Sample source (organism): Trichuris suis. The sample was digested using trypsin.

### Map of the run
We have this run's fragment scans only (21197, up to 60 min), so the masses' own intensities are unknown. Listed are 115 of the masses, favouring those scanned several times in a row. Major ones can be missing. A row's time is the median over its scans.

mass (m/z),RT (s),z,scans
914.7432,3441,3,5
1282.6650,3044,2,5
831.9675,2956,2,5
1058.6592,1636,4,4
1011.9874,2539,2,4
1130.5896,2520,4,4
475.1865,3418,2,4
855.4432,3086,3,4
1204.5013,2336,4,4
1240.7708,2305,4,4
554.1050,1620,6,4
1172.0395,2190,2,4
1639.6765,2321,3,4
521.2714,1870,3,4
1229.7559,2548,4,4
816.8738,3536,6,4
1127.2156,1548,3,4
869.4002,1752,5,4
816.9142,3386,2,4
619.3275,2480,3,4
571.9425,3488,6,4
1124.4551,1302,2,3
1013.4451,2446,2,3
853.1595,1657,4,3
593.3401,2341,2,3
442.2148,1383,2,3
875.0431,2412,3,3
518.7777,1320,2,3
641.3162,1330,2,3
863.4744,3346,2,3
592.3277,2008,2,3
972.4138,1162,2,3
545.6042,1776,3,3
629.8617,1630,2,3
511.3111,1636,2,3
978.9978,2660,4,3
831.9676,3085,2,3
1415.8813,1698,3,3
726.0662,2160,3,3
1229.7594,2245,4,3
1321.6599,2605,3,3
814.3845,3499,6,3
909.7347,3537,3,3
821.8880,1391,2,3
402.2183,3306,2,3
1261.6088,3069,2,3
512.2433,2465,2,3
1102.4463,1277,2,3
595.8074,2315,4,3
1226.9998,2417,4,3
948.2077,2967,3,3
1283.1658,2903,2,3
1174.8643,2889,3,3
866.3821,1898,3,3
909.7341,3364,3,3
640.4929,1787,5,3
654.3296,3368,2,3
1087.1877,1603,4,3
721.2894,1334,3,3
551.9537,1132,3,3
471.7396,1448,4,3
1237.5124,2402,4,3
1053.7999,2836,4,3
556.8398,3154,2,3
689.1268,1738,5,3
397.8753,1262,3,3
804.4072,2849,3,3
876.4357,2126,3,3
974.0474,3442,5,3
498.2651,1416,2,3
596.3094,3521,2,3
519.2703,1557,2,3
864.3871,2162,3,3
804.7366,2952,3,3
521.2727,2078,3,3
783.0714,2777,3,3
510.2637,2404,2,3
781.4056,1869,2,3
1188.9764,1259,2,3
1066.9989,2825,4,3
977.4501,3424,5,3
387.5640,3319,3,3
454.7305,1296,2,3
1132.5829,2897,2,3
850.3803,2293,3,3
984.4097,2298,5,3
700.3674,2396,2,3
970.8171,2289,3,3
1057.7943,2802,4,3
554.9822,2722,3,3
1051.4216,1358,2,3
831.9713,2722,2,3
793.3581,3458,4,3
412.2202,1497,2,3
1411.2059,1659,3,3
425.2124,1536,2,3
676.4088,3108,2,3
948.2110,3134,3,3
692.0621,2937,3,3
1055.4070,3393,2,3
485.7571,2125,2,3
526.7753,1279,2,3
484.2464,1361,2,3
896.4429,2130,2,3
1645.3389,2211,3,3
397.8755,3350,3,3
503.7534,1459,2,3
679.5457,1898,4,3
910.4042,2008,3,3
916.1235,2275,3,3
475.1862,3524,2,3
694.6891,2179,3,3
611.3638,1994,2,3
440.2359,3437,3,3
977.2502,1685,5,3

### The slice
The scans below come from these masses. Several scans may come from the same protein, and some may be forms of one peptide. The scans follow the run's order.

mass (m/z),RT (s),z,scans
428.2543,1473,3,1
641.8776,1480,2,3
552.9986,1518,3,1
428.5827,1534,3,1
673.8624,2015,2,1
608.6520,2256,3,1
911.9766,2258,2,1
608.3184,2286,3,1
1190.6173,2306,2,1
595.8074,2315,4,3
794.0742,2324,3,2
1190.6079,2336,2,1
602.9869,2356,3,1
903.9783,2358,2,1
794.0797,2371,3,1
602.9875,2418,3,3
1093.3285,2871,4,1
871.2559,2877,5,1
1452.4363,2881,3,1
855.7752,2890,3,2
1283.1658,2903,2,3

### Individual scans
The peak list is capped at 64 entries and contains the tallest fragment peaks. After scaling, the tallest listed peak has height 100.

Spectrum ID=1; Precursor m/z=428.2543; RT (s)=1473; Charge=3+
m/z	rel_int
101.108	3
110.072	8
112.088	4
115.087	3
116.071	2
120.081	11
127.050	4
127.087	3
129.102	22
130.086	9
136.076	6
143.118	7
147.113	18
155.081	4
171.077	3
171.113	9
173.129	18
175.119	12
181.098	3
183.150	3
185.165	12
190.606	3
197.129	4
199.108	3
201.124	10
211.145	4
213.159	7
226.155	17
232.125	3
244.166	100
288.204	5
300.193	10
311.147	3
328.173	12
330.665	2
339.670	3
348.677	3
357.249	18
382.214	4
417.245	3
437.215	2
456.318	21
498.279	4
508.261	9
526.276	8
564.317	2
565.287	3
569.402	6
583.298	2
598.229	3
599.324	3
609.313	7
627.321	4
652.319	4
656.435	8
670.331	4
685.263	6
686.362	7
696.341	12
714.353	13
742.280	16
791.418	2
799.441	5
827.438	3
ID: GNRPTTSIVLPK, secure
Identified fragments: 244.166 y2, 129.102 y1-H2O, 456.318 y4, 147.113 y1, 173.129 internal SI-CO, 357.249 y3, 226.155 y2-H2O, 714.353 b7, 696.341 b7-H2O, 185.165 internal IV-CO, 328.173 b3, 201.124 internal SI, 300.193 internal SIV, 130.086 y1-NH3, 171.113 internal PT-CO, 508.261 b5-H2O, 656.435 y6, 526.276 b5, 213.159 internal IV, 609.313 b6-H2O, 686.362 a7, 569.402 y5, 799.441 a8, 211.145 internal LP, 627.321 b6, 112.088 R-NH3 immonium, 498.279 a5, 311.147 b3-NH3, 599.324 a6, 827.438 b8, 183.150 internal LP-CO, 101.108 K immonium, 348.677 b7-H2O(2+), 181.098 internal PT-H2O, 199.108 internal PT

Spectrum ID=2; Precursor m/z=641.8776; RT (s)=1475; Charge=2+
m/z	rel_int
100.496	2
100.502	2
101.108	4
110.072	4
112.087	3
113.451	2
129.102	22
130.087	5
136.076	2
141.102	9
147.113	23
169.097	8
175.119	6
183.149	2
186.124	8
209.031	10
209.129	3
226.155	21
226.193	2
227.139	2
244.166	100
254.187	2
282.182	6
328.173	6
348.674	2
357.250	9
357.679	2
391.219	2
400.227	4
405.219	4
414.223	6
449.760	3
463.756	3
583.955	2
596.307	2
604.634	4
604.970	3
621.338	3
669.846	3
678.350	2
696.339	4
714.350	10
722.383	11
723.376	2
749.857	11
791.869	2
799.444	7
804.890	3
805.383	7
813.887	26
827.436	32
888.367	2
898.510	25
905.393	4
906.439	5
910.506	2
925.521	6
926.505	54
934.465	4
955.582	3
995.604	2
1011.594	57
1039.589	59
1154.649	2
Same neutral mass as scan 1, at another charge and at about the same time. Recurring here: scan 1's b3, b7, b8, y1, y2 and y3.
ID: GNRPTTSIVLPK, secure
Identified fragments: 244.166 y2, 1039.589 b10, 1011.594 a10, 926.505 b9, 827.436 b8, 898.510 a9, 147.113 y1, 129.102 y1-H2O, 226.155 y2-H2O, 714.350 b7, 357.250 y3, 799.444 a8, 414.223 b8(2+), 328.173 b3, 130.087 y1-NH3, 101.108 K immonium, 405.219 b8-H2O(2+), 696.339 b7-H2O, 955.582 y9, 463.756 b9(2+), 112.087 R-NH3 immonium, 348.674 b7-H2O(2+), 227.139 y2-NH3, 357.679 b7(2+)

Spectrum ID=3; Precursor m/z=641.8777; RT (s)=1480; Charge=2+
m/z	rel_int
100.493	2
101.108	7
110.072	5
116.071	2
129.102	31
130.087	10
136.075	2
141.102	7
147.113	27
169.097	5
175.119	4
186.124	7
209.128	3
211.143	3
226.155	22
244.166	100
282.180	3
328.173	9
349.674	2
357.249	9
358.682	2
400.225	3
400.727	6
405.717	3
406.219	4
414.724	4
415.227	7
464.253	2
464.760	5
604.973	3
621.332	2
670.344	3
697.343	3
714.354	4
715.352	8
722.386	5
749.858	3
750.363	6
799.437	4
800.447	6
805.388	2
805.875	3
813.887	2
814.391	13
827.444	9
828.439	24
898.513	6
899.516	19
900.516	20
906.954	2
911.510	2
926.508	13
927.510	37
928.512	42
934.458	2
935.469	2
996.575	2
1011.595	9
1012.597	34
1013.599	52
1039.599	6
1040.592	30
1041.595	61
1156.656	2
The same precursor as scan 2 and at about the same time. The peaks in common include scan 2's b3, b7, b8, b9, b10, y1, y2 and y3.
ID: GNRPTTSIVLPK, secure
Identified fragments: 244.166 y2, 129.102 y1-H2O, 147.113 y1, 226.155 y2-H2O, 926.508 b9, 130.087 y1-NH3, 827.444 b8, 357.249 y3, 328.173 b3, 1011.595 a10, 101.108 K immonium, 1039.599 b10, 898.513 a9, 714.354 b7

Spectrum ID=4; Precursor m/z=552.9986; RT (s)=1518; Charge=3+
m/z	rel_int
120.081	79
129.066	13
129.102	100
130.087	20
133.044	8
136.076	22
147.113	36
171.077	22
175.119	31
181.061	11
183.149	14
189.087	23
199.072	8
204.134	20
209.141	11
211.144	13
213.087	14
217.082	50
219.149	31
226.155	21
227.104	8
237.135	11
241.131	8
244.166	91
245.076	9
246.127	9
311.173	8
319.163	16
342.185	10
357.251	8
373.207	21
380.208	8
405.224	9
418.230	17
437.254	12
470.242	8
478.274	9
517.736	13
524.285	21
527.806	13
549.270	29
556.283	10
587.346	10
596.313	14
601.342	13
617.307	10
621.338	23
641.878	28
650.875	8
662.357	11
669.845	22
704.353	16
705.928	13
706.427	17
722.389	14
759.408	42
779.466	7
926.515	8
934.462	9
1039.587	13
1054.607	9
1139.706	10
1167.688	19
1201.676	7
Against scan 1, this peptide measures about 374.23 Da heavier. The peaks in common include scan 1's y1, y2 and y3. Moved by the same mass: scan 1's b8 to 1201.676 (b11 here).
ID: VFKGNRPTTSIVLPK, probable
Identified fragments: 129.102 y1-H2O, 244.166 y2, 120.081 F immonium, 147.113 y1, 219.149 a2, 641.878 y12(2+), 226.155 y2-H2O, 130.087 y1-NH3, 706.427 y13(2+)+i, 601.342 b11(2+), 705.928 y13(2+), 357.251 y3, 650.875 b12(2+), 1201.676 b11, 779.466 y14(2+)

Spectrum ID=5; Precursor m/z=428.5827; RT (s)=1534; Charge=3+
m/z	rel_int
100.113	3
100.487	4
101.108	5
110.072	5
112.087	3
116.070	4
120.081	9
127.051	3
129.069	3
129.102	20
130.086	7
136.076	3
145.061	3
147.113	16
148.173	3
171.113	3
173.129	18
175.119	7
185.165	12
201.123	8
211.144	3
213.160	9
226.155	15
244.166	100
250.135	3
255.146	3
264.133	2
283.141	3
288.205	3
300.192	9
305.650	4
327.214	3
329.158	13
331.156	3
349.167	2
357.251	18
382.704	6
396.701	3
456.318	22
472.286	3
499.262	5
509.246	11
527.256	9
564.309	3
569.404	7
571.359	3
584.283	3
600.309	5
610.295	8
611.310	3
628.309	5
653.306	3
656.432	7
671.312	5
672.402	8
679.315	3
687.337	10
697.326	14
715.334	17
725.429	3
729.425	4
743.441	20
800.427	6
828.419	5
Compared with scan 1, the neutral mass is about 0.99 Da heavier. Shared peaks include scan 1's y1, y2, y3, y4, y5 and y6. Shifted by that mass: that scan's b3 to 329.158, b5 to 527.256, b6 to 628.309, b7 to 715.334, b8 to 828.419.
ID: GN(deam)RPTTSIVLPK, probable
Identified fragments: 244.166 y2, 456.318 y4, 129.102 y1-H2O, 357.251 y3, 173.129 internal SI-CO, 715.334 b7, 147.113 y1, 226.155 y2-H2O, 697.326 b7-H2O, 329.158 b3, 185.165 internal IV-CO, 509.246 b5-H2O, 300.192 internal SIV, 213.160 internal IV, 527.256 b5, 610.295 b6-H2O, 201.123 internal SI, 130.086 y1-NH3, 656.432 y6, 569.404 y5, 800.427 a8, 828.419 b8, 499.262 a5, 628.309 b6, 101.108 K immonium, 600.309 a6, 305.650 b6-H2O(2+), 112.087 R-NH3 immonium, 211.144 internal LP, 145.061 a2, 264.133 b5(2+), 349.167 b7-H2O(2+)

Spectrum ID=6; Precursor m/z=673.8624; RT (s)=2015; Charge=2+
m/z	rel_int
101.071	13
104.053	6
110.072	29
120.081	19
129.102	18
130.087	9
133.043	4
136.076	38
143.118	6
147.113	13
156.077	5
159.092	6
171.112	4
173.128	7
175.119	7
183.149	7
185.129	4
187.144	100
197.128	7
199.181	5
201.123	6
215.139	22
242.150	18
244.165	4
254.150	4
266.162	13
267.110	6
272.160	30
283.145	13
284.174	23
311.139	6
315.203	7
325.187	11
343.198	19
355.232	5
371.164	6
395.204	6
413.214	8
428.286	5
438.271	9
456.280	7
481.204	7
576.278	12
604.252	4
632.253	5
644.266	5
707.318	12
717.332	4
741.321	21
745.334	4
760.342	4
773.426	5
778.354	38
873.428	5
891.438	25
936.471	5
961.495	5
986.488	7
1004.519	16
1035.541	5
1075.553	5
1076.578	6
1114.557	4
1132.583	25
ID: TLGALIAMYEHK, secure
Identified fragments: 187.144 a2, 136.076 Y immonium, 778.354 y6, 272.160 b3, 110.072 H immonium, 891.438 y7, 1132.583 y10, 284.174 y2, 215.139 b2, 343.198 b4, 242.150 internal LGA, 129.102 y1-H2O, 1004.519 y8, 147.113 y1, 266.162 y2-H2O, 576.278 y4, 707.318 y5, 325.187 b4-H2O, 438.271 b5-H2O, 130.087 y1-NH3, 413.214 y3, 197.128 b2-H2O, 315.203 a4, 456.280 b5, 395.204 y3-H2O, 104.053 M immonium, 143.118 internal LG-CO, 267.110 internal EH, 1075.553 y9, 428.286 a5, 355.232 internal LGAL, 873.428 y7-H2O, 760.342 y6-H2O, 244.165 a3, 185.129 internal AL, 254.150 b3-H2O, 171.112 internal LG

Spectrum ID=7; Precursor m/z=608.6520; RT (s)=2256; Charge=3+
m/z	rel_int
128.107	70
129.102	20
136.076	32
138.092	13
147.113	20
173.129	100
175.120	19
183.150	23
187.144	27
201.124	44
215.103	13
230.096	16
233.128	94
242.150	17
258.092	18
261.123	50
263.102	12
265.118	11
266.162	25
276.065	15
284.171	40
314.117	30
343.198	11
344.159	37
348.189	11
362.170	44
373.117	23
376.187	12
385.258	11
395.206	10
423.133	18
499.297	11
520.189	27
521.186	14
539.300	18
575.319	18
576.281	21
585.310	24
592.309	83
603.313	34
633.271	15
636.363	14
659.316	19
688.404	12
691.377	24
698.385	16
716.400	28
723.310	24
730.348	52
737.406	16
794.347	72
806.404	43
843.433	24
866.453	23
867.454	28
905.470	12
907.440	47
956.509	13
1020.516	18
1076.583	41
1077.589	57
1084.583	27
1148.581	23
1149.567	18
ID: VTPYTLGALIAM(ox)YEHK picked at isotope +1, secure
Identified fragments: 173.129 a2, 794.347 y6, 730.348 y6-CH4SO, 907.440 y7, 201.124 b2, 362.170 internal TPY, 284.171 y2, 344.159 internal TPY-H2O, 603.313 internal PYTLGA, 136.076 Y immonium, 1084.583 y10-CH4SO, 266.162 y2-H2O, 723.310 y5, 843.433 y7-CH4SO, 1148.581 y10, 576.281 y4, 147.113 y1, 129.102 y1-H2O, 659.316 y5-CH4SO, 1020.516 y8, 242.150 internal LGA, 343.198 internal TLGA, 395.206 y3-H2O

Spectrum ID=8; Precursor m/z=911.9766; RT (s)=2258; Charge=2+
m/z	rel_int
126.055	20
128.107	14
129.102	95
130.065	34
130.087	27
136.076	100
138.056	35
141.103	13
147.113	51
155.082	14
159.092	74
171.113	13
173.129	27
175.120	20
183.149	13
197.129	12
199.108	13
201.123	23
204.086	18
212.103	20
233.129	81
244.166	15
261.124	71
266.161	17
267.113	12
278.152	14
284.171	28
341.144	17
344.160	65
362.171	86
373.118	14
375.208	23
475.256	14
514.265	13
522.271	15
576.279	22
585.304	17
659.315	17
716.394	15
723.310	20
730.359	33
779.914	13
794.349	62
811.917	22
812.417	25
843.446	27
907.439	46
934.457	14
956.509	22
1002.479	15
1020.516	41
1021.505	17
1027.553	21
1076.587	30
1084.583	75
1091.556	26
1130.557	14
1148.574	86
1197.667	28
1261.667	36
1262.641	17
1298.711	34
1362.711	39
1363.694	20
Compared with scan 6, this peptide measures about 476.23 Da heavier. The peaks in common include that scan's y1, y2 and y4.
ID: VTPYTLGALIAM(ox)YEHK, secure
Identified fragments: 136.076 Y immonium, 129.102 y1-H2O, 362.171 internal TPY, 1148.574 y10, 1084.583 y10-CH4SO, 344.160 internal TPY-H2O, 794.349 y6, 147.113 y1, 907.439 y7, 1020.516 y8, 1362.711 y12, 1261.667 y11, 1298.711 y12-CH4SO, 284.171 y2, 1197.667 y11-CH4SO, 173.129 a2, 130.087 y1-NH3, 1091.556 y9, 812.417 y14(2+)+i, 201.123 b2, 811.917 y14(2+), 576.279 y4, 1027.553 y9-CH4SO, 723.310 y5, 659.315 y5-CH4SO, 266.161 y2-H2O, 475.256 internal PYTL, 1130.557 y10-H2O, 779.914 y14-CH4SO(2+)

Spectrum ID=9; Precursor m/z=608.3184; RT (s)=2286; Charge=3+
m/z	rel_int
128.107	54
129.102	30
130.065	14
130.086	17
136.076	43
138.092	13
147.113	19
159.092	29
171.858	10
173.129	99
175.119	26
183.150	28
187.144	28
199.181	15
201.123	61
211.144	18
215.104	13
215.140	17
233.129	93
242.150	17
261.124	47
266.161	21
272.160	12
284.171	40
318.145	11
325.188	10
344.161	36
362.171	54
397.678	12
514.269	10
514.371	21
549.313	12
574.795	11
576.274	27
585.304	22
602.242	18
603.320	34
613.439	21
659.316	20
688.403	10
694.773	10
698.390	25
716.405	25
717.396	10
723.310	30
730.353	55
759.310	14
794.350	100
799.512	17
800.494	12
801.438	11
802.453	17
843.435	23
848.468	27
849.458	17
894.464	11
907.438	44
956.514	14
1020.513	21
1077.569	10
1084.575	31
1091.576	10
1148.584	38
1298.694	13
Same neutral mass as scan 8, at another charge and at about the same time. Recurring here: scan 8's y2, y4, y5, y6, y7, y8, y9 and y10.
ID: VTPYTLGALIAM(ox)YEHK, secure
Identified fragments: 794.350 y6, 173.129 a2, 201.123 b2, 730.353 y6-CH4SO, 362.171 internal TPY, 907.438 y7, 136.076 Y immonium, 284.171 y2, 1148.584 y10, 344.161 internal TPY-H2O, 1084.575 y10-CH4SO, 129.102 y1-H2O, 723.310 y5, 576.274 y4, 843.435 y7-CH4SO, 266.161 y2-H2O, 1020.513 y8, 659.316 y5-CH4SO, 147.113 y1, 242.150 internal LGA, 130.086 y1-NH3, 956.514 y8-CH4SO, 272.160 internal TLG, 397.678 y6(2+), 574.795 y10(2+), 1091.576 y9

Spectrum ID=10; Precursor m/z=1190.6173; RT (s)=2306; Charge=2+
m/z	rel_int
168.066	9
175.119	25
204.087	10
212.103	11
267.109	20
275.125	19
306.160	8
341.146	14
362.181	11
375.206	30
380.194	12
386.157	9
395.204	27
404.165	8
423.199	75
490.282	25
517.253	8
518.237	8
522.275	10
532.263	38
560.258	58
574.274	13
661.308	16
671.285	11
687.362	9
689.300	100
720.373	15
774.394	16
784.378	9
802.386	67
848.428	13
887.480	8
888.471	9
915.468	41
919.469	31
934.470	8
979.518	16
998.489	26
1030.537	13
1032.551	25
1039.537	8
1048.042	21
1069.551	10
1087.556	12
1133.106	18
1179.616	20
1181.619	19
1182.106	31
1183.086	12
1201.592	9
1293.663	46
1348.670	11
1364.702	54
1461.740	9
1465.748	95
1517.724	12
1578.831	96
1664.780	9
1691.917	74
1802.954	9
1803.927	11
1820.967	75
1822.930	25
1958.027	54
ID: N(deam)GLHHEILTANFLAQTEALMR, secure
Identified fragments: 689.300 b6, 1578.831 y14, 1465.748 y13, 1820.967 y16, 423.199 b4, 1691.917 y15, 802.386 b7, 560.258 b5, 1958.027 y17, 1364.702 y12, 1293.663 y11, 915.468 b8, 532.263 a5, 1182.106 p-NH3(2+), 919.469 y8, 375.206 internal NFL, 395.204 a4, 490.282 y4, 175.119 y1, 1032.551 y9, 1048.042 y18(2+), 1179.616 y10, 267.109 internal HE, 275.125 internal HH, 1133.106 y20(2+), 979.518 y17(2+), 661.308 a6, 774.394 a7, 720.373 y6, 848.428 y7, 380.194 internal HEI, 1087.556 b10, 1803.927 y16-NH3, 362.181 internal HEI-H2O, 671.285 b6-H2O, 1348.670 b12, 1069.551 b10-H2O, 1201.592 b11, 1802.954 y16-H2O, 386.157 internal HHE-H2O, 784.378 b7-H2O, 1461.740 b13, 887.480 a8, 404.165 internal HHE, 1039.537 y18-NH3(2+), 306.160 y2, 517.253 internal LHHE

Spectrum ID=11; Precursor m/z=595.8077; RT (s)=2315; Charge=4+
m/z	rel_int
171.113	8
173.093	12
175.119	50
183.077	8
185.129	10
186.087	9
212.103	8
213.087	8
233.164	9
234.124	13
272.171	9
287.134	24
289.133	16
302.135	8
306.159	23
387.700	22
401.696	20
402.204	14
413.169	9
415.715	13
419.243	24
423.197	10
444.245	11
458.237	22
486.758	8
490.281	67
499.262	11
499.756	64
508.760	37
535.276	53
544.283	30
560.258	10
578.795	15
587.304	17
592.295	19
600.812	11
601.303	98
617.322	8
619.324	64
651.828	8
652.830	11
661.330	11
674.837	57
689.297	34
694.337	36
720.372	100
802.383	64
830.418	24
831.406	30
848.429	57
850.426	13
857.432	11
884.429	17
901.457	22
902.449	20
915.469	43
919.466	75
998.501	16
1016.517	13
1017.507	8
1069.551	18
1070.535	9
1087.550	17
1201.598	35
Same neutral mass as scan 10, in a different charge state and at about the same time. Shared peaks include scan 10's b10, b11, y1, y2, y4, y6, y7 and y8.
ID: N(deam)GLHHEILTANFLAQTEALMR, probable
Identified fragments: 720.372 y6, 601.303 b11(2+), 919.466 y8, 490.281 y4, 802.383 b7, 619.324 y5, 499.756 b9-H2O(2+), 848.429 y7, 674.837 b12(2+), 535.276 b10-H2O(2+), 175.119 y1, 915.469 b8, 508.760 b9(2+), 1201.598 b11, 689.297 b6, 544.283 b10(2+), 831.406 y7-NH3, 830.418 y7-H2O, 419.243 y3, 287.134 internal TAN, 306.159 y2, 901.457 y8-H2O, 458.237 b8(2+), 902.449 y8-NH3, 401.696 b7(2+), 592.295 b11-H2O(2+), 1069.551 b10-H2O, 1087.550 b10, 289.133 y2-NH3, 998.501 b9-H2O, 415.715 y7-H2O(2+), 1016.517 b9, 173.093 internal TA, 560.258 b5, 423.197 b4, 185.129 internal LA, 1070.535 b10-NH3, 186.087 internal AN, 212.103 b4(2+), 302.135 internal TEA, 171.113 internal GL

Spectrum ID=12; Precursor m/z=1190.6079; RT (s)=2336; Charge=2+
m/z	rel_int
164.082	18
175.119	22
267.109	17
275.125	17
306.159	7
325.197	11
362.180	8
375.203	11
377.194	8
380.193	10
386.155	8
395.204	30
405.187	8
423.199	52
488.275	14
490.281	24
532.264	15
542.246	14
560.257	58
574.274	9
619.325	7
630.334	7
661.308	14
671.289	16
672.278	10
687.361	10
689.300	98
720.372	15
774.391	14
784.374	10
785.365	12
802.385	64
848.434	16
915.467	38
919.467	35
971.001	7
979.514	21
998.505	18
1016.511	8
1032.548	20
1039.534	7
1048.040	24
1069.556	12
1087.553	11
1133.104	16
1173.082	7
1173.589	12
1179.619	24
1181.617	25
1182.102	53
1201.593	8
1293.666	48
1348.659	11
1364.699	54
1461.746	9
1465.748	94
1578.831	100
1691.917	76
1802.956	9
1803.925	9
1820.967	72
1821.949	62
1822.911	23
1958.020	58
The same neutral mass as scan 11, in a different charge state and at about the same time. The peaks in common include scan 11's b11, y1, y2, y4, y5, y6, y7 and y8.
ID: N(deam)GLHHEILTANFLAQTEALMR, secure
Identified fragments: 1578.831 y14, 689.300 b6, 1465.748 y13, 1691.917 y15, 1820.967 y16, 802.385 b7, 1958.020 y17, 560.257 b5, 1364.699 y12, 1182.102 p-NH3(2+), 423.199 b4, 1293.666 y11, 915.467 b8, 919.467 y8, 395.204 a4, 490.281 y4, 1179.619 y10, 1048.040 y18(2+), 175.119 y1, 979.514 y17(2+), 1032.548 y9, 998.505 b9-H2O, 275.125 internal HH, 267.109 internal HE, 671.289 b6-H2O, 848.434 y7, 1133.104 y20(2+), 532.264 a5, 720.372 y6, 661.308 a6, 774.391 a7, 542.246 b5-H2O, 785.365 b7-NH3, 375.203 internal NFL, 1348.659 b12, 1087.553 b10, 784.374 b7-H2O, 672.278 b6-NH3, 380.193 internal HEI, 1802.956 y16-H2O, 1803.925 y16-NH3, 1461.746 b13, 405.187 b4-H2O, 1016.511 b9, 362.180 internal HEI-H2O, 1201.593 b11, 971.001 y17-NH3(2+), 1039.534 y18-NH3(2+), 619.325 y5, 306.159 y2

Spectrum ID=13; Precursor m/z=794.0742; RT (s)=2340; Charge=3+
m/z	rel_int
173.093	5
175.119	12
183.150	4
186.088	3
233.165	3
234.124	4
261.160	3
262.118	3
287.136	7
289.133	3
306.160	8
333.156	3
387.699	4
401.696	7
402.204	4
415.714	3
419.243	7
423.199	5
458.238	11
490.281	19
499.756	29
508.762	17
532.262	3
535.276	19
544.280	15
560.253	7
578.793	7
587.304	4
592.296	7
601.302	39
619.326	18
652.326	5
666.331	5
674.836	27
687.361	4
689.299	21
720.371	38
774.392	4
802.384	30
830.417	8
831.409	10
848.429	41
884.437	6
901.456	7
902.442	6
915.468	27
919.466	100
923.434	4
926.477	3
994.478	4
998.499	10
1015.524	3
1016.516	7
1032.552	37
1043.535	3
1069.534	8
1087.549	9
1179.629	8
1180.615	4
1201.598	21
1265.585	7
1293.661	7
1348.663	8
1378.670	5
Same neutral mass as scan 12, at another charge and at about the same time. The peaks in common include scan 12's y4, y5, y6, y7, y8, y9, y10 and y11.
ID: N(deam)GLHHEILTANFLAQTEALMR, secure
Identified fragments: 919.466 y8, 848.429 y7, 601.302 b11(2+), 720.371 y6, 1032.552 y9, 802.384 b7, 499.756 b9-H2O(2+), 915.468 b8, 674.836 b12(2+), 1201.598 b11, 689.299 b6, 535.276 b10-H2O(2+), 490.281 y4, 619.326 y5, 508.762 b9(2+), 544.280 b10(2+), 175.119 y1, 458.238 b8(2+), 998.499 b9-H2O, 831.409 y7-NH3, 1087.549 b10, 1069.534 b10-H2O, 1179.629 y10, 1348.663 b12, 830.417 y7-H2O, 306.160 y2, 1293.661 y11, 401.696 b7(2+), 419.243 y3, 287.136 internal TAN, 560.253 b5, 592.296 b11-H2O(2+), 1016.516 b9, 901.456 y8-H2O, 902.442 y8-NH3, 423.199 b4, 173.093 internal TA, 234.124 internal NF-CO, 774.392 a7, 261.160 internal FL, 1015.524 y9-NH3, 289.133 y2-NH3, 186.088 internal AN, 233.165 internal FL-CO, 262.118 internal NF, 415.714 y7-H2O(2+), 333.156 internal ANF, 532.262 a5

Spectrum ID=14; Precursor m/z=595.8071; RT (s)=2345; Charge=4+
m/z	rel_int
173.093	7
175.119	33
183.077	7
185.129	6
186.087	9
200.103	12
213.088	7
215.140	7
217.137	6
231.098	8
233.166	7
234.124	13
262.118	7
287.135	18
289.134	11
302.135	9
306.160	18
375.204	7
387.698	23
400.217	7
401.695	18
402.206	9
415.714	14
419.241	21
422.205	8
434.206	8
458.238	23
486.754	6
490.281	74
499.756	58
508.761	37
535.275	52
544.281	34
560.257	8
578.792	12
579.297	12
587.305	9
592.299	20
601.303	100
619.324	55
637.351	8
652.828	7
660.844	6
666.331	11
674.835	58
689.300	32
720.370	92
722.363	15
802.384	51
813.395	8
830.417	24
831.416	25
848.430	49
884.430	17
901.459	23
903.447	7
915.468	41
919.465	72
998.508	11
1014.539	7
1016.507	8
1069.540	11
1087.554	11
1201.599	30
Same neutral mass as scan 13, at another charge and at about the same time. Shared peaks include scan 13's y1, y2, y3, y4, y5, y6, y7 and y8.
ID: N(deam)GLHHEILTANFLAQTEALMR, probable
Identified fragments: 601.303 b11(2+), 720.370 y6, 490.281 y4, 919.465 y8, 674.835 b12(2+), 499.756 b9-H2O(2+), 619.324 y5, 535.275 b10-H2O(2+), 802.384 b7, 848.430 y7, 915.468 b8, 508.761 b9(2+), 544.281 b10(2+), 175.119 y1, 689.300 b6, 1201.599 b11, 831.416 y7-H2O+i, 830.417 y7-H2O, 901.459 y8-H2O, 458.238 b8(2+), 419.241 y3, 592.299 b11-H2O(2+), 401.695 b7(2+), 287.135 internal TAN, 306.160 y2, 415.714 y7-H2O(2+), 234.124 internal NF-CO, 200.103 internal AQ, 289.134 y2-NH3, 1087.554 b10, 1069.540 b10-H2O, 998.508 b9-H2O, 186.087 internal AN, 302.135 internal TEA, 231.098 internal TE, 1016.507 b9, 434.206 internal TANF, 560.257 b5, 262.118 internal NF, 173.093 internal TA, 375.204 internal NFL, 400.217 internal LTAN, 215.140 internal LT, 213.088 internal TE-H2O, 1014.539 y9-H2O, 185.129 internal LA

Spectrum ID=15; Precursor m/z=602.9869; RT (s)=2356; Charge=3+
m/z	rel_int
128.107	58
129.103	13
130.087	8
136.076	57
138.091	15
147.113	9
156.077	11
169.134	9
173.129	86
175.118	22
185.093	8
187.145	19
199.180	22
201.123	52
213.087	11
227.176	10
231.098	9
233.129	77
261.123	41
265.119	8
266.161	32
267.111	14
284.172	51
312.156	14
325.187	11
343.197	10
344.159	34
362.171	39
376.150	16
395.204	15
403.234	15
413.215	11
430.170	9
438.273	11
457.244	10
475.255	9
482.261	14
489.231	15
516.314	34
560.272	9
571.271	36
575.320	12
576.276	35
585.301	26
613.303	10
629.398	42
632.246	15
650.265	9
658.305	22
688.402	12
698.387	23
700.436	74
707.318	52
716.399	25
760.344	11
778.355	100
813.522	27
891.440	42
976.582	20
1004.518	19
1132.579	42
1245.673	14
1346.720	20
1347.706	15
Relative to scan 9, the neutral mass is about 15.99 Da lighter. Recurring here: scan 9's b2, y1, y2 and y4. Moved by the same mass: that scan's y5 to 707.318, y6 to 778.355, y7 to 891.440, y8 to 1004.518, y10 to 1132.579.
ID: VTPYTLGALIAMYEHK, secure
Identified fragments: 778.355 y6, 173.129 a2, 136.076 Y immonium, 707.318 y5, 201.123 b2, 284.172 y2, 1132.579 y10, 891.440 y7, 362.171 internal TPY, 576.276 y4, 344.159 internal TPY-H2O, 266.161 y2-H2O, 1346.720 y12, 1004.518 y8, 395.204 y3-H2O, 1245.673 y11, 129.103 y1-H2O, 413.215 y3, 760.344 y6-H2O, 343.197 internal TLGA, 475.255 internal PYTL, 430.170 internal YEH, 147.113 y1, 130.087 y1-NH3

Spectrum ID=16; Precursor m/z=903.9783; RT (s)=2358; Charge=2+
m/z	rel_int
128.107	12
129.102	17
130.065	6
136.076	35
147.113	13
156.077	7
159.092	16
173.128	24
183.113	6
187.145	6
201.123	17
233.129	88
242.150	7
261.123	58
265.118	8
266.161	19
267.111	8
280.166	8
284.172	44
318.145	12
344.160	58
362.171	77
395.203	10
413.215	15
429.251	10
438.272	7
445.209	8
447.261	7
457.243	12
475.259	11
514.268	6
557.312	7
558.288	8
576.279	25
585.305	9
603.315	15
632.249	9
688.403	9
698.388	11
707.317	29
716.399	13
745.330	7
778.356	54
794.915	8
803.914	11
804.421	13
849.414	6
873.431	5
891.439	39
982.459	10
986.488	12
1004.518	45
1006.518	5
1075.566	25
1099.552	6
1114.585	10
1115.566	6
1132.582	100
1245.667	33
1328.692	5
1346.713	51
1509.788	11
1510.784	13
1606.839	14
The same neutral mass as scan 15, in a different charge state and at about the same time. The peaks in common include scan 15's y4, y5, y6, y7, y8, y10, y11 and y12.
ID: VTPYTLGALIAMYEHK, secure
Identified fragments: 1132.582 y10, 233.129 internal PY-CO, 362.171 internal TPY, 344.160 internal TPY-H2O, 261.123 internal PY, 778.356 y6, 1346.713 y12, 1004.518 y8, 284.172 y2, 891.439 y7, 136.076 Y immonium, 1245.667 y11, 707.317 y5, 576.279 y4, 1075.566 y9, 173.128 a2, 266.161 y2-H2O, 201.123 b2, 129.102 y1-H2O, 603.315 internal PYTLGA, 413.215 y3, 1606.839 y14, 147.113 y1, 804.421 y14(2+)+i, 1510.784 y13+i, 803.914 y14(2+), 1509.788 y13, 475.259 internal PYTL, 395.203 y3-H2O, 429.251 internal LIAM, 267.111 internal EH, 280.166 b3-H2O, 794.915 y14-H2O(2+), 265.118 internal YT, 242.150 internal LGA, 183.113 b2-H2O, 1115.566 y10-NH3, 873.431 y7-H2O

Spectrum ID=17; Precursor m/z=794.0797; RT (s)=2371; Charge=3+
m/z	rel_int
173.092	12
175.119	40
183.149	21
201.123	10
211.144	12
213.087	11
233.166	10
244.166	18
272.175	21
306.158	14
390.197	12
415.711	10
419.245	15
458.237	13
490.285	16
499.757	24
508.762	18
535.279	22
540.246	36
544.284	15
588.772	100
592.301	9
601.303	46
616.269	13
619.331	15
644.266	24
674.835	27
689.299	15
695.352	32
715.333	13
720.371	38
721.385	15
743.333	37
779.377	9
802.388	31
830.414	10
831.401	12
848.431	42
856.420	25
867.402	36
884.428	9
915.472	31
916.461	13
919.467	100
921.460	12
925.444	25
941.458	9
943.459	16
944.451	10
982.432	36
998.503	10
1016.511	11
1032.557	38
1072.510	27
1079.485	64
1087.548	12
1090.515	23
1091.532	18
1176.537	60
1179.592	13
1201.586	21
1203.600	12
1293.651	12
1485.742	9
The same neutral mass as scan 10, at another charge. The peaks in common include scan 10's y1, y2, y4, y6, y7, y8, y9 and y11.
ID: N(deam)GLHHEILTANFLAQTEALMR, probable
Identified fragments: 919.467 y8, 601.303 b11(2+), 848.431 y7, 175.119 y1, 720.371 y6, 1032.557 y9, 802.388 b7, 915.472 b8, 674.835 b12(2+), 499.757 b9-H2O(2+), 535.279 b10-H2O(2+), 1201.586 b11, 508.762 b9(2+), 490.285 y4, 619.331 y5, 419.245 y3, 544.284 b10(2+), 689.299 b6, 306.158 y2, 458.237 b8(2+), 831.401 y7-NH3, 173.092 internal TA, 1293.651 y11, 1087.548 b10, 1016.511 b9, 830.414 y7-H2O, 415.711 y7-H2O(2+), 998.503 b9-H2O, 592.301 b11-H2O(2+)

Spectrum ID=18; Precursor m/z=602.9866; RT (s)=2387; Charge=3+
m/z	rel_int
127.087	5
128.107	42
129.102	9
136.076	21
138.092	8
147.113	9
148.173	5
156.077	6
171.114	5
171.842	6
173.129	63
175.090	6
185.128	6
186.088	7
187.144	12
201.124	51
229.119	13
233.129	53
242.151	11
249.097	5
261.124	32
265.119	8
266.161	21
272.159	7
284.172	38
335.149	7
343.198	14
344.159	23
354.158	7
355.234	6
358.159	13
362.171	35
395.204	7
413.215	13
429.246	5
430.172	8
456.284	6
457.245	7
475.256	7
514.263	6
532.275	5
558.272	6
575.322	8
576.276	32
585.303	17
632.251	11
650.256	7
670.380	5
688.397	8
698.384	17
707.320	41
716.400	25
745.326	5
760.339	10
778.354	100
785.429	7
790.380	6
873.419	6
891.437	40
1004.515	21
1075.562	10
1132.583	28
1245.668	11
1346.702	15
Same precursor as scan 15. Recurring here: scan 15's y4, y5, y6, y7, y8, y10, y11 and y12.
ID: VTPYTLGALIAMYEHK, secure
Identified fragments: 778.354 y6, 173.129 a2, 233.129 internal PY-CO, 201.124 b2, 707.320 y5, 891.437 y7, 284.172 y2, 362.171 internal TPY, 261.124 internal PY, 576.276 y4, 1132.583 y10, 344.159 internal TPY-H2O, 136.076 Y immonium, 1004.515 y8, 266.161 y2-H2O, 1346.702 y12, 343.198 internal TLGA, 413.215 y3, 1245.668 y11, 242.151 internal LGA, 1075.562 y9, 760.339 y6-H2O, 147.113 y1, 129.102 y1-H2O, 265.119 internal YT, 430.172 internal YEH, 354.158 y5(2+), 395.204 y3-H2O, 475.256 internal PYTL, 272.159 internal TLG, 355.234 internal LGAL, 558.272 y4-H2O, 185.128 internal AL, 171.114 internal LG, 532.275 internal PYTLG

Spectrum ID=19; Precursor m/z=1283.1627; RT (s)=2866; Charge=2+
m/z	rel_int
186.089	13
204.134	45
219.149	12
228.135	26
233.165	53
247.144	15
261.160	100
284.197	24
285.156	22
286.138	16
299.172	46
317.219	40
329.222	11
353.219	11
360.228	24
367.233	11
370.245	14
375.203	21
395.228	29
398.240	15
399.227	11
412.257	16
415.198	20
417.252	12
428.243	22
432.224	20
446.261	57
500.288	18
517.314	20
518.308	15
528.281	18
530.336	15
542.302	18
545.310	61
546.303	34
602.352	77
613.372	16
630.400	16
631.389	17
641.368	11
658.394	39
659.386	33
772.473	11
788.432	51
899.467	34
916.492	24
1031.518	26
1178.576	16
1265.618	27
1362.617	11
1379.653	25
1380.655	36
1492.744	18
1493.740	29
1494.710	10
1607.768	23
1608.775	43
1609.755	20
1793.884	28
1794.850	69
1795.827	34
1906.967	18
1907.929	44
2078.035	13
ID: IFVQGIIWDIN(deam)SFDQWGVELGK, probable
Identified fragments: 261.160 b2, 602.352 y6, 1794.850 y15, 545.310 b5, 446.261 y4, 233.165 a2, 788.432 y7, 299.172 internal QGI, 204.134 y2, 1907.929 y16, 1608.775 y14, 317.219 y3, 658.394 b6, 1380.655 y12, 899.467 y8-NH3, 1493.740 y13, 1265.618 y11, 1031.518 y9, 228.135 internal VQ, 360.228 b3, 916.492 y8, 284.197 internal GII, 285.156 internal VQG, 375.203 internal FVQ, 517.314 a5, 415.198 internal IWD, 432.224 internal FVQG, 528.281 b5-NH3, 630.400 a6, 1178.576 y10, 286.138 internal GVE, 412.257 internal QGII, 398.240 internal VQGI, 247.144 internal FV, 2078.035 y18, 186.089 internal QG, 219.149 internal FV-CO, 641.368 b6-NH3, 399.227 internal GVEL, 1362.617 y12-H2O

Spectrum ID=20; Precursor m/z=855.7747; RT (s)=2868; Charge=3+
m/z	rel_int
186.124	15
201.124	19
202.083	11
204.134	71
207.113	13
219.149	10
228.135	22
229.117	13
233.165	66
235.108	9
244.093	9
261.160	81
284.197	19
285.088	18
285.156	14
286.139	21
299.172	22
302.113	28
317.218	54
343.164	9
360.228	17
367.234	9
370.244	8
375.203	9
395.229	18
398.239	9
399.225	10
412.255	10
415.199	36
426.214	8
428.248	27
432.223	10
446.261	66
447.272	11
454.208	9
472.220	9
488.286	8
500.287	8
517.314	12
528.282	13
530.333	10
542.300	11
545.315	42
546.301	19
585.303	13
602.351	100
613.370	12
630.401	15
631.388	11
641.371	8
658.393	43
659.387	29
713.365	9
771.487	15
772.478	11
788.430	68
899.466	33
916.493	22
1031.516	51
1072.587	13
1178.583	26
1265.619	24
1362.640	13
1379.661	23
ID: IFVQGIIWDINSFDQWGVELGK picked at isotope +1, probable
Identified fragments: 602.351 y6, 261.160 b2, 204.134 y2, 788.430 y7, 233.165 a2, 446.261 y4, 317.218 y3, 1031.516 y9, 658.393 b6, 415.199 internal IWD, 899.466 y8-NH3, 302.113 internal WD, 428.248 y4-H2O, 1178.583 y10, 1265.619 y11, 1379.661 y12, 299.172 internal QGI, 228.135 internal VQ, 916.493 y8, 286.139 internal GVE, 284.197 internal GII, 201.124 internal DI-CO, 360.228 b3, 630.401 a6, 186.124 y2-H2O, 285.156 internal VQG, 1072.587 b9, 207.113 internal SF-CO, 1362.640 y12-NH3, 229.117 internal DI, 528.282 b5-NH3, 202.083 internal NS, 399.225 internal GVEL, 432.223 internal FVQG, 412.255 internal QGII, 244.093 internal DQ, 472.220 internal WGVE, 398.239 internal VQGI, 375.203 internal FVQ, 343.164 internal DIN, 235.108 internal SF, 641.371 b6-NH3, 488.286 b4

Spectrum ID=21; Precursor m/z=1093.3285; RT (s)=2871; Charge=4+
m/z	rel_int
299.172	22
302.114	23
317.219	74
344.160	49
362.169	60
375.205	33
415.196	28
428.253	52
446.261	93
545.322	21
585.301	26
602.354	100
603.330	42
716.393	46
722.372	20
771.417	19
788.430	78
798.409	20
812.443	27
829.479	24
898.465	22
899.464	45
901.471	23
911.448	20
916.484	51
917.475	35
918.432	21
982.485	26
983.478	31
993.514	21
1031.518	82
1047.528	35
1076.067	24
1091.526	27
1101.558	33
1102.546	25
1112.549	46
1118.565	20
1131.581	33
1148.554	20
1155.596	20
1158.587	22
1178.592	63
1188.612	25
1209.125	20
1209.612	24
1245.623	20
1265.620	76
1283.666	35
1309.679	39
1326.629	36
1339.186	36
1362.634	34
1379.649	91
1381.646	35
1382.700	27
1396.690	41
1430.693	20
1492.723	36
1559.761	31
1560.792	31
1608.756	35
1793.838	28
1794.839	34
ID: VTPYTLGALIAM(ox)YEHKIFVQGIIWDINSFDQWGVELGK picked at isotope +2, favoured
Identified fragments: 602.354 y6, 446.261 y4, 1379.649 y12, 1031.518 y9, 788.430 y7, 1265.620 y11, 317.219 y3, 1178.592 y10, 362.169 internal TPY, 428.253 y4-H2O, 916.484 y8, 344.160 internal TPY-H2O, 899.464 y8-NH3, 1492.723 y13, 1794.839 y15+i, 1362.634 y12-NH3, 375.205 internal FVQ, 1793.838 y15, 415.196 internal IWD, 302.114 internal WD, 898.465 y8-H2O, 299.172 internal QGI, 545.322 y5, 771.417 y7-NH3

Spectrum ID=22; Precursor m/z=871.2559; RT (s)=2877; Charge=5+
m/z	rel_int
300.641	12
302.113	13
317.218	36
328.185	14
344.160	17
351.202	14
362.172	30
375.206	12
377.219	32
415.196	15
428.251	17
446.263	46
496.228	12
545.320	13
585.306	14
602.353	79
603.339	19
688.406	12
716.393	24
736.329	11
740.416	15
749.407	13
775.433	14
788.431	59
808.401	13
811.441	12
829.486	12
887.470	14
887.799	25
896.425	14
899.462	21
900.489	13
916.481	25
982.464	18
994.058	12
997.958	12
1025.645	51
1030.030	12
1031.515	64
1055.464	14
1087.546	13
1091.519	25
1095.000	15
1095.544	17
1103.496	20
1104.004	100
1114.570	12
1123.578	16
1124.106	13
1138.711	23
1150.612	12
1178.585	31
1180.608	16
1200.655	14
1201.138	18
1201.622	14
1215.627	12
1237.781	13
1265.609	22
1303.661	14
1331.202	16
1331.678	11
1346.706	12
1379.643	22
Relative to scan 19, the neutral mass is about 1786.93 Da heavier. Shared peaks include that scan's y3, y4, y6, y7, y8, y9, y10 and y11.
ID: VTPYTLGALIAMYEHKIFVQGIIWDINSFDQWGVELGK, probable
Identified fragments: 602.353 y6, 1031.515 y9, 788.431 y7, 446.263 y4, 317.218 y3, 1178.585 y10, 362.172 internal TPY, 916.481 y8, 1265.609 y11, 1379.643 y12, 899.462 y8-NH3, 344.160 internal TPY-H2O, 428.251 y4-H2O, 415.196 internal IWD, 545.320 y5, 1030.030 y18-H2O(2+), 1346.706 y23(2+)

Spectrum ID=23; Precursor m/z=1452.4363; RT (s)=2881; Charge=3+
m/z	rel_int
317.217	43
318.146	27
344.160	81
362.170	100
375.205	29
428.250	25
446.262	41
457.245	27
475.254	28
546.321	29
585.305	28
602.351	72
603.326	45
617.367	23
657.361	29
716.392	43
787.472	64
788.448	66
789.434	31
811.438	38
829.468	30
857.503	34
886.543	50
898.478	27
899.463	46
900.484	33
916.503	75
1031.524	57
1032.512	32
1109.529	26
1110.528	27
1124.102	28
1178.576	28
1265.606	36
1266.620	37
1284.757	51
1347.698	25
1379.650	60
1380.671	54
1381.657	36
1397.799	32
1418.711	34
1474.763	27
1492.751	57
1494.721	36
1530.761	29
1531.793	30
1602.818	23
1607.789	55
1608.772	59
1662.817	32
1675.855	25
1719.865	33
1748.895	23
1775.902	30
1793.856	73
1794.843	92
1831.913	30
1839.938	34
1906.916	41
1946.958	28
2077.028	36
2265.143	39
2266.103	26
ID: VTPYTLGALIAMYEHKIFVQ(deam)GIIWDINSFDQWGVELGK picked at isotope +2, probable
Identified fragments: 362.170 internal TPY, 344.160 internal TPY-H2O, 916.503 b9, 1793.856 y15, 602.351 y6, 1379.650 y12, 1031.524 y9, 1492.751 y13, 1607.789 y14, 899.463 y8-NH3, 317.217 y3, 446.262 y4, 1906.916 y16, 1266.620 y11+i, 1265.606 y11, 2077.028 y18, 1839.938 y32(2+), 1662.817 y28(2+), 1775.902 y30(2+), 657.361 b6-H2O, 475.254 internal PYTL, 1178.576 y10, 898.478 y8-H2O, 428.250 y4-H2O

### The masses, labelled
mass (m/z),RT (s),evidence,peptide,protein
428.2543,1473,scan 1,GNRPTTSIVLPK,Glucose-6-phosphate isomerase (A0A085M671)
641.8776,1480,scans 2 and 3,GNRPTTSIVLPK,Glucose-6-phosphate isomerase (A0A085M671)
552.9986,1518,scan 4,VFKGNRPTTSIVLPK,Glucose-6-phosphate isomerase (A0A085M671)
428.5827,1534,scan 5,GN(deam)RPTTSIVLPK,Glucose-6-phosphate isomerase (A0A085M671)
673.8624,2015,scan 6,TLGALIAMYEHK,Glucose-6-phosphate isomerase (A0A085M671)
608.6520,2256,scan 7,VTPYTLGALIAM(ox)YEHK picked at isotope +1,Glucose-6-phosphate isomerase (A0A085M671)
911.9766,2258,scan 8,VTPYTLGALIAM(ox)YEHK,Glucose-6-phosphate isomerase (A0A085M671)
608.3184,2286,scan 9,VTPYTLGALIAM(ox)YEHK,Glucose-6-phosphate isomerase (A0A085M671)
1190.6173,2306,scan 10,N(deam)GLHHEILTANFLAQTEALMR,Glucose-6-phosphate isomerase (A0A085M671)
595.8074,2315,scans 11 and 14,N(deam)GLHHEILTANFLAQTEALMR,Glucose-6-phosphate isomerase (A0A085M671)
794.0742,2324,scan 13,N(deam)GLHHEILTANFLAQTEALMR,Glucose-6-phosphate isomerase (A0A085M671)
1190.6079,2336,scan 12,N(deam)GLHHEILTANFLAQTEALMR,Glucose-6-phosphate isomerase (A0A085M671)
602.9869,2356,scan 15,VTPYTLGALIAMYEHK,Glucose-6-phosphate isomerase (A0A085M671)
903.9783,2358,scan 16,VTPYTLGALIAMYEHK,Glucose-6-phosphate isomerase (A0A085M671)
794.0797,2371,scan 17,N(deam)GLHHEILTANFLAQTEALMR,Glucose-6-phosphate isomerase (A0A085M671)
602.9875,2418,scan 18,VTPYTLGALIAMYEHK,Glucose-6-phosphate isomerase (A0A085M671)
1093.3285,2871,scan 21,VTPYTLGALIAM(ox)YEHKIFVQGIIWDINSFDQWGVELGK picked at isotope +2 (uncertain),"Glucose-6-phosphate isomerase (A0A085M671), if the peptide is right"
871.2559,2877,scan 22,VTPYTLGALIAMYEHKIFVQGIIWDINSFDQWGVELGK,Glucose-6-phosphate isomerase (A0A085M671)
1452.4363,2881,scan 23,VTPYTLGALIAMYEHKIFVQ(deam)GIIWDINSFDQWGVELGK picked at isotope +2,Glucose-6-phosphate isomerase (A0A085M671)
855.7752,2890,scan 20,IFVQGIIWDINSFDQWGVELGK picked at isotope +1,Glucose-6-phosphate isomerase (A0A085M671)
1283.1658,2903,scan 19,IFVQGIIWDIN(deam)SFDQWGVELGK,Glucose-6-phosphate isomerase (A0A085M671)

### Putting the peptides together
- Scans 1, 2, 3, 4, 5, 6, 7, 8, 9, 10, 11, 12, 13, 14, 15, 16, 17, 18, 19, 20, 22 and 23: 7 peptides of Glucose-6-phosphate isomerase (M513_06373, A0A085M671). These scans cover residues 568-588 and 617-669 of its 1108 residues. Scan 21 may belong here too.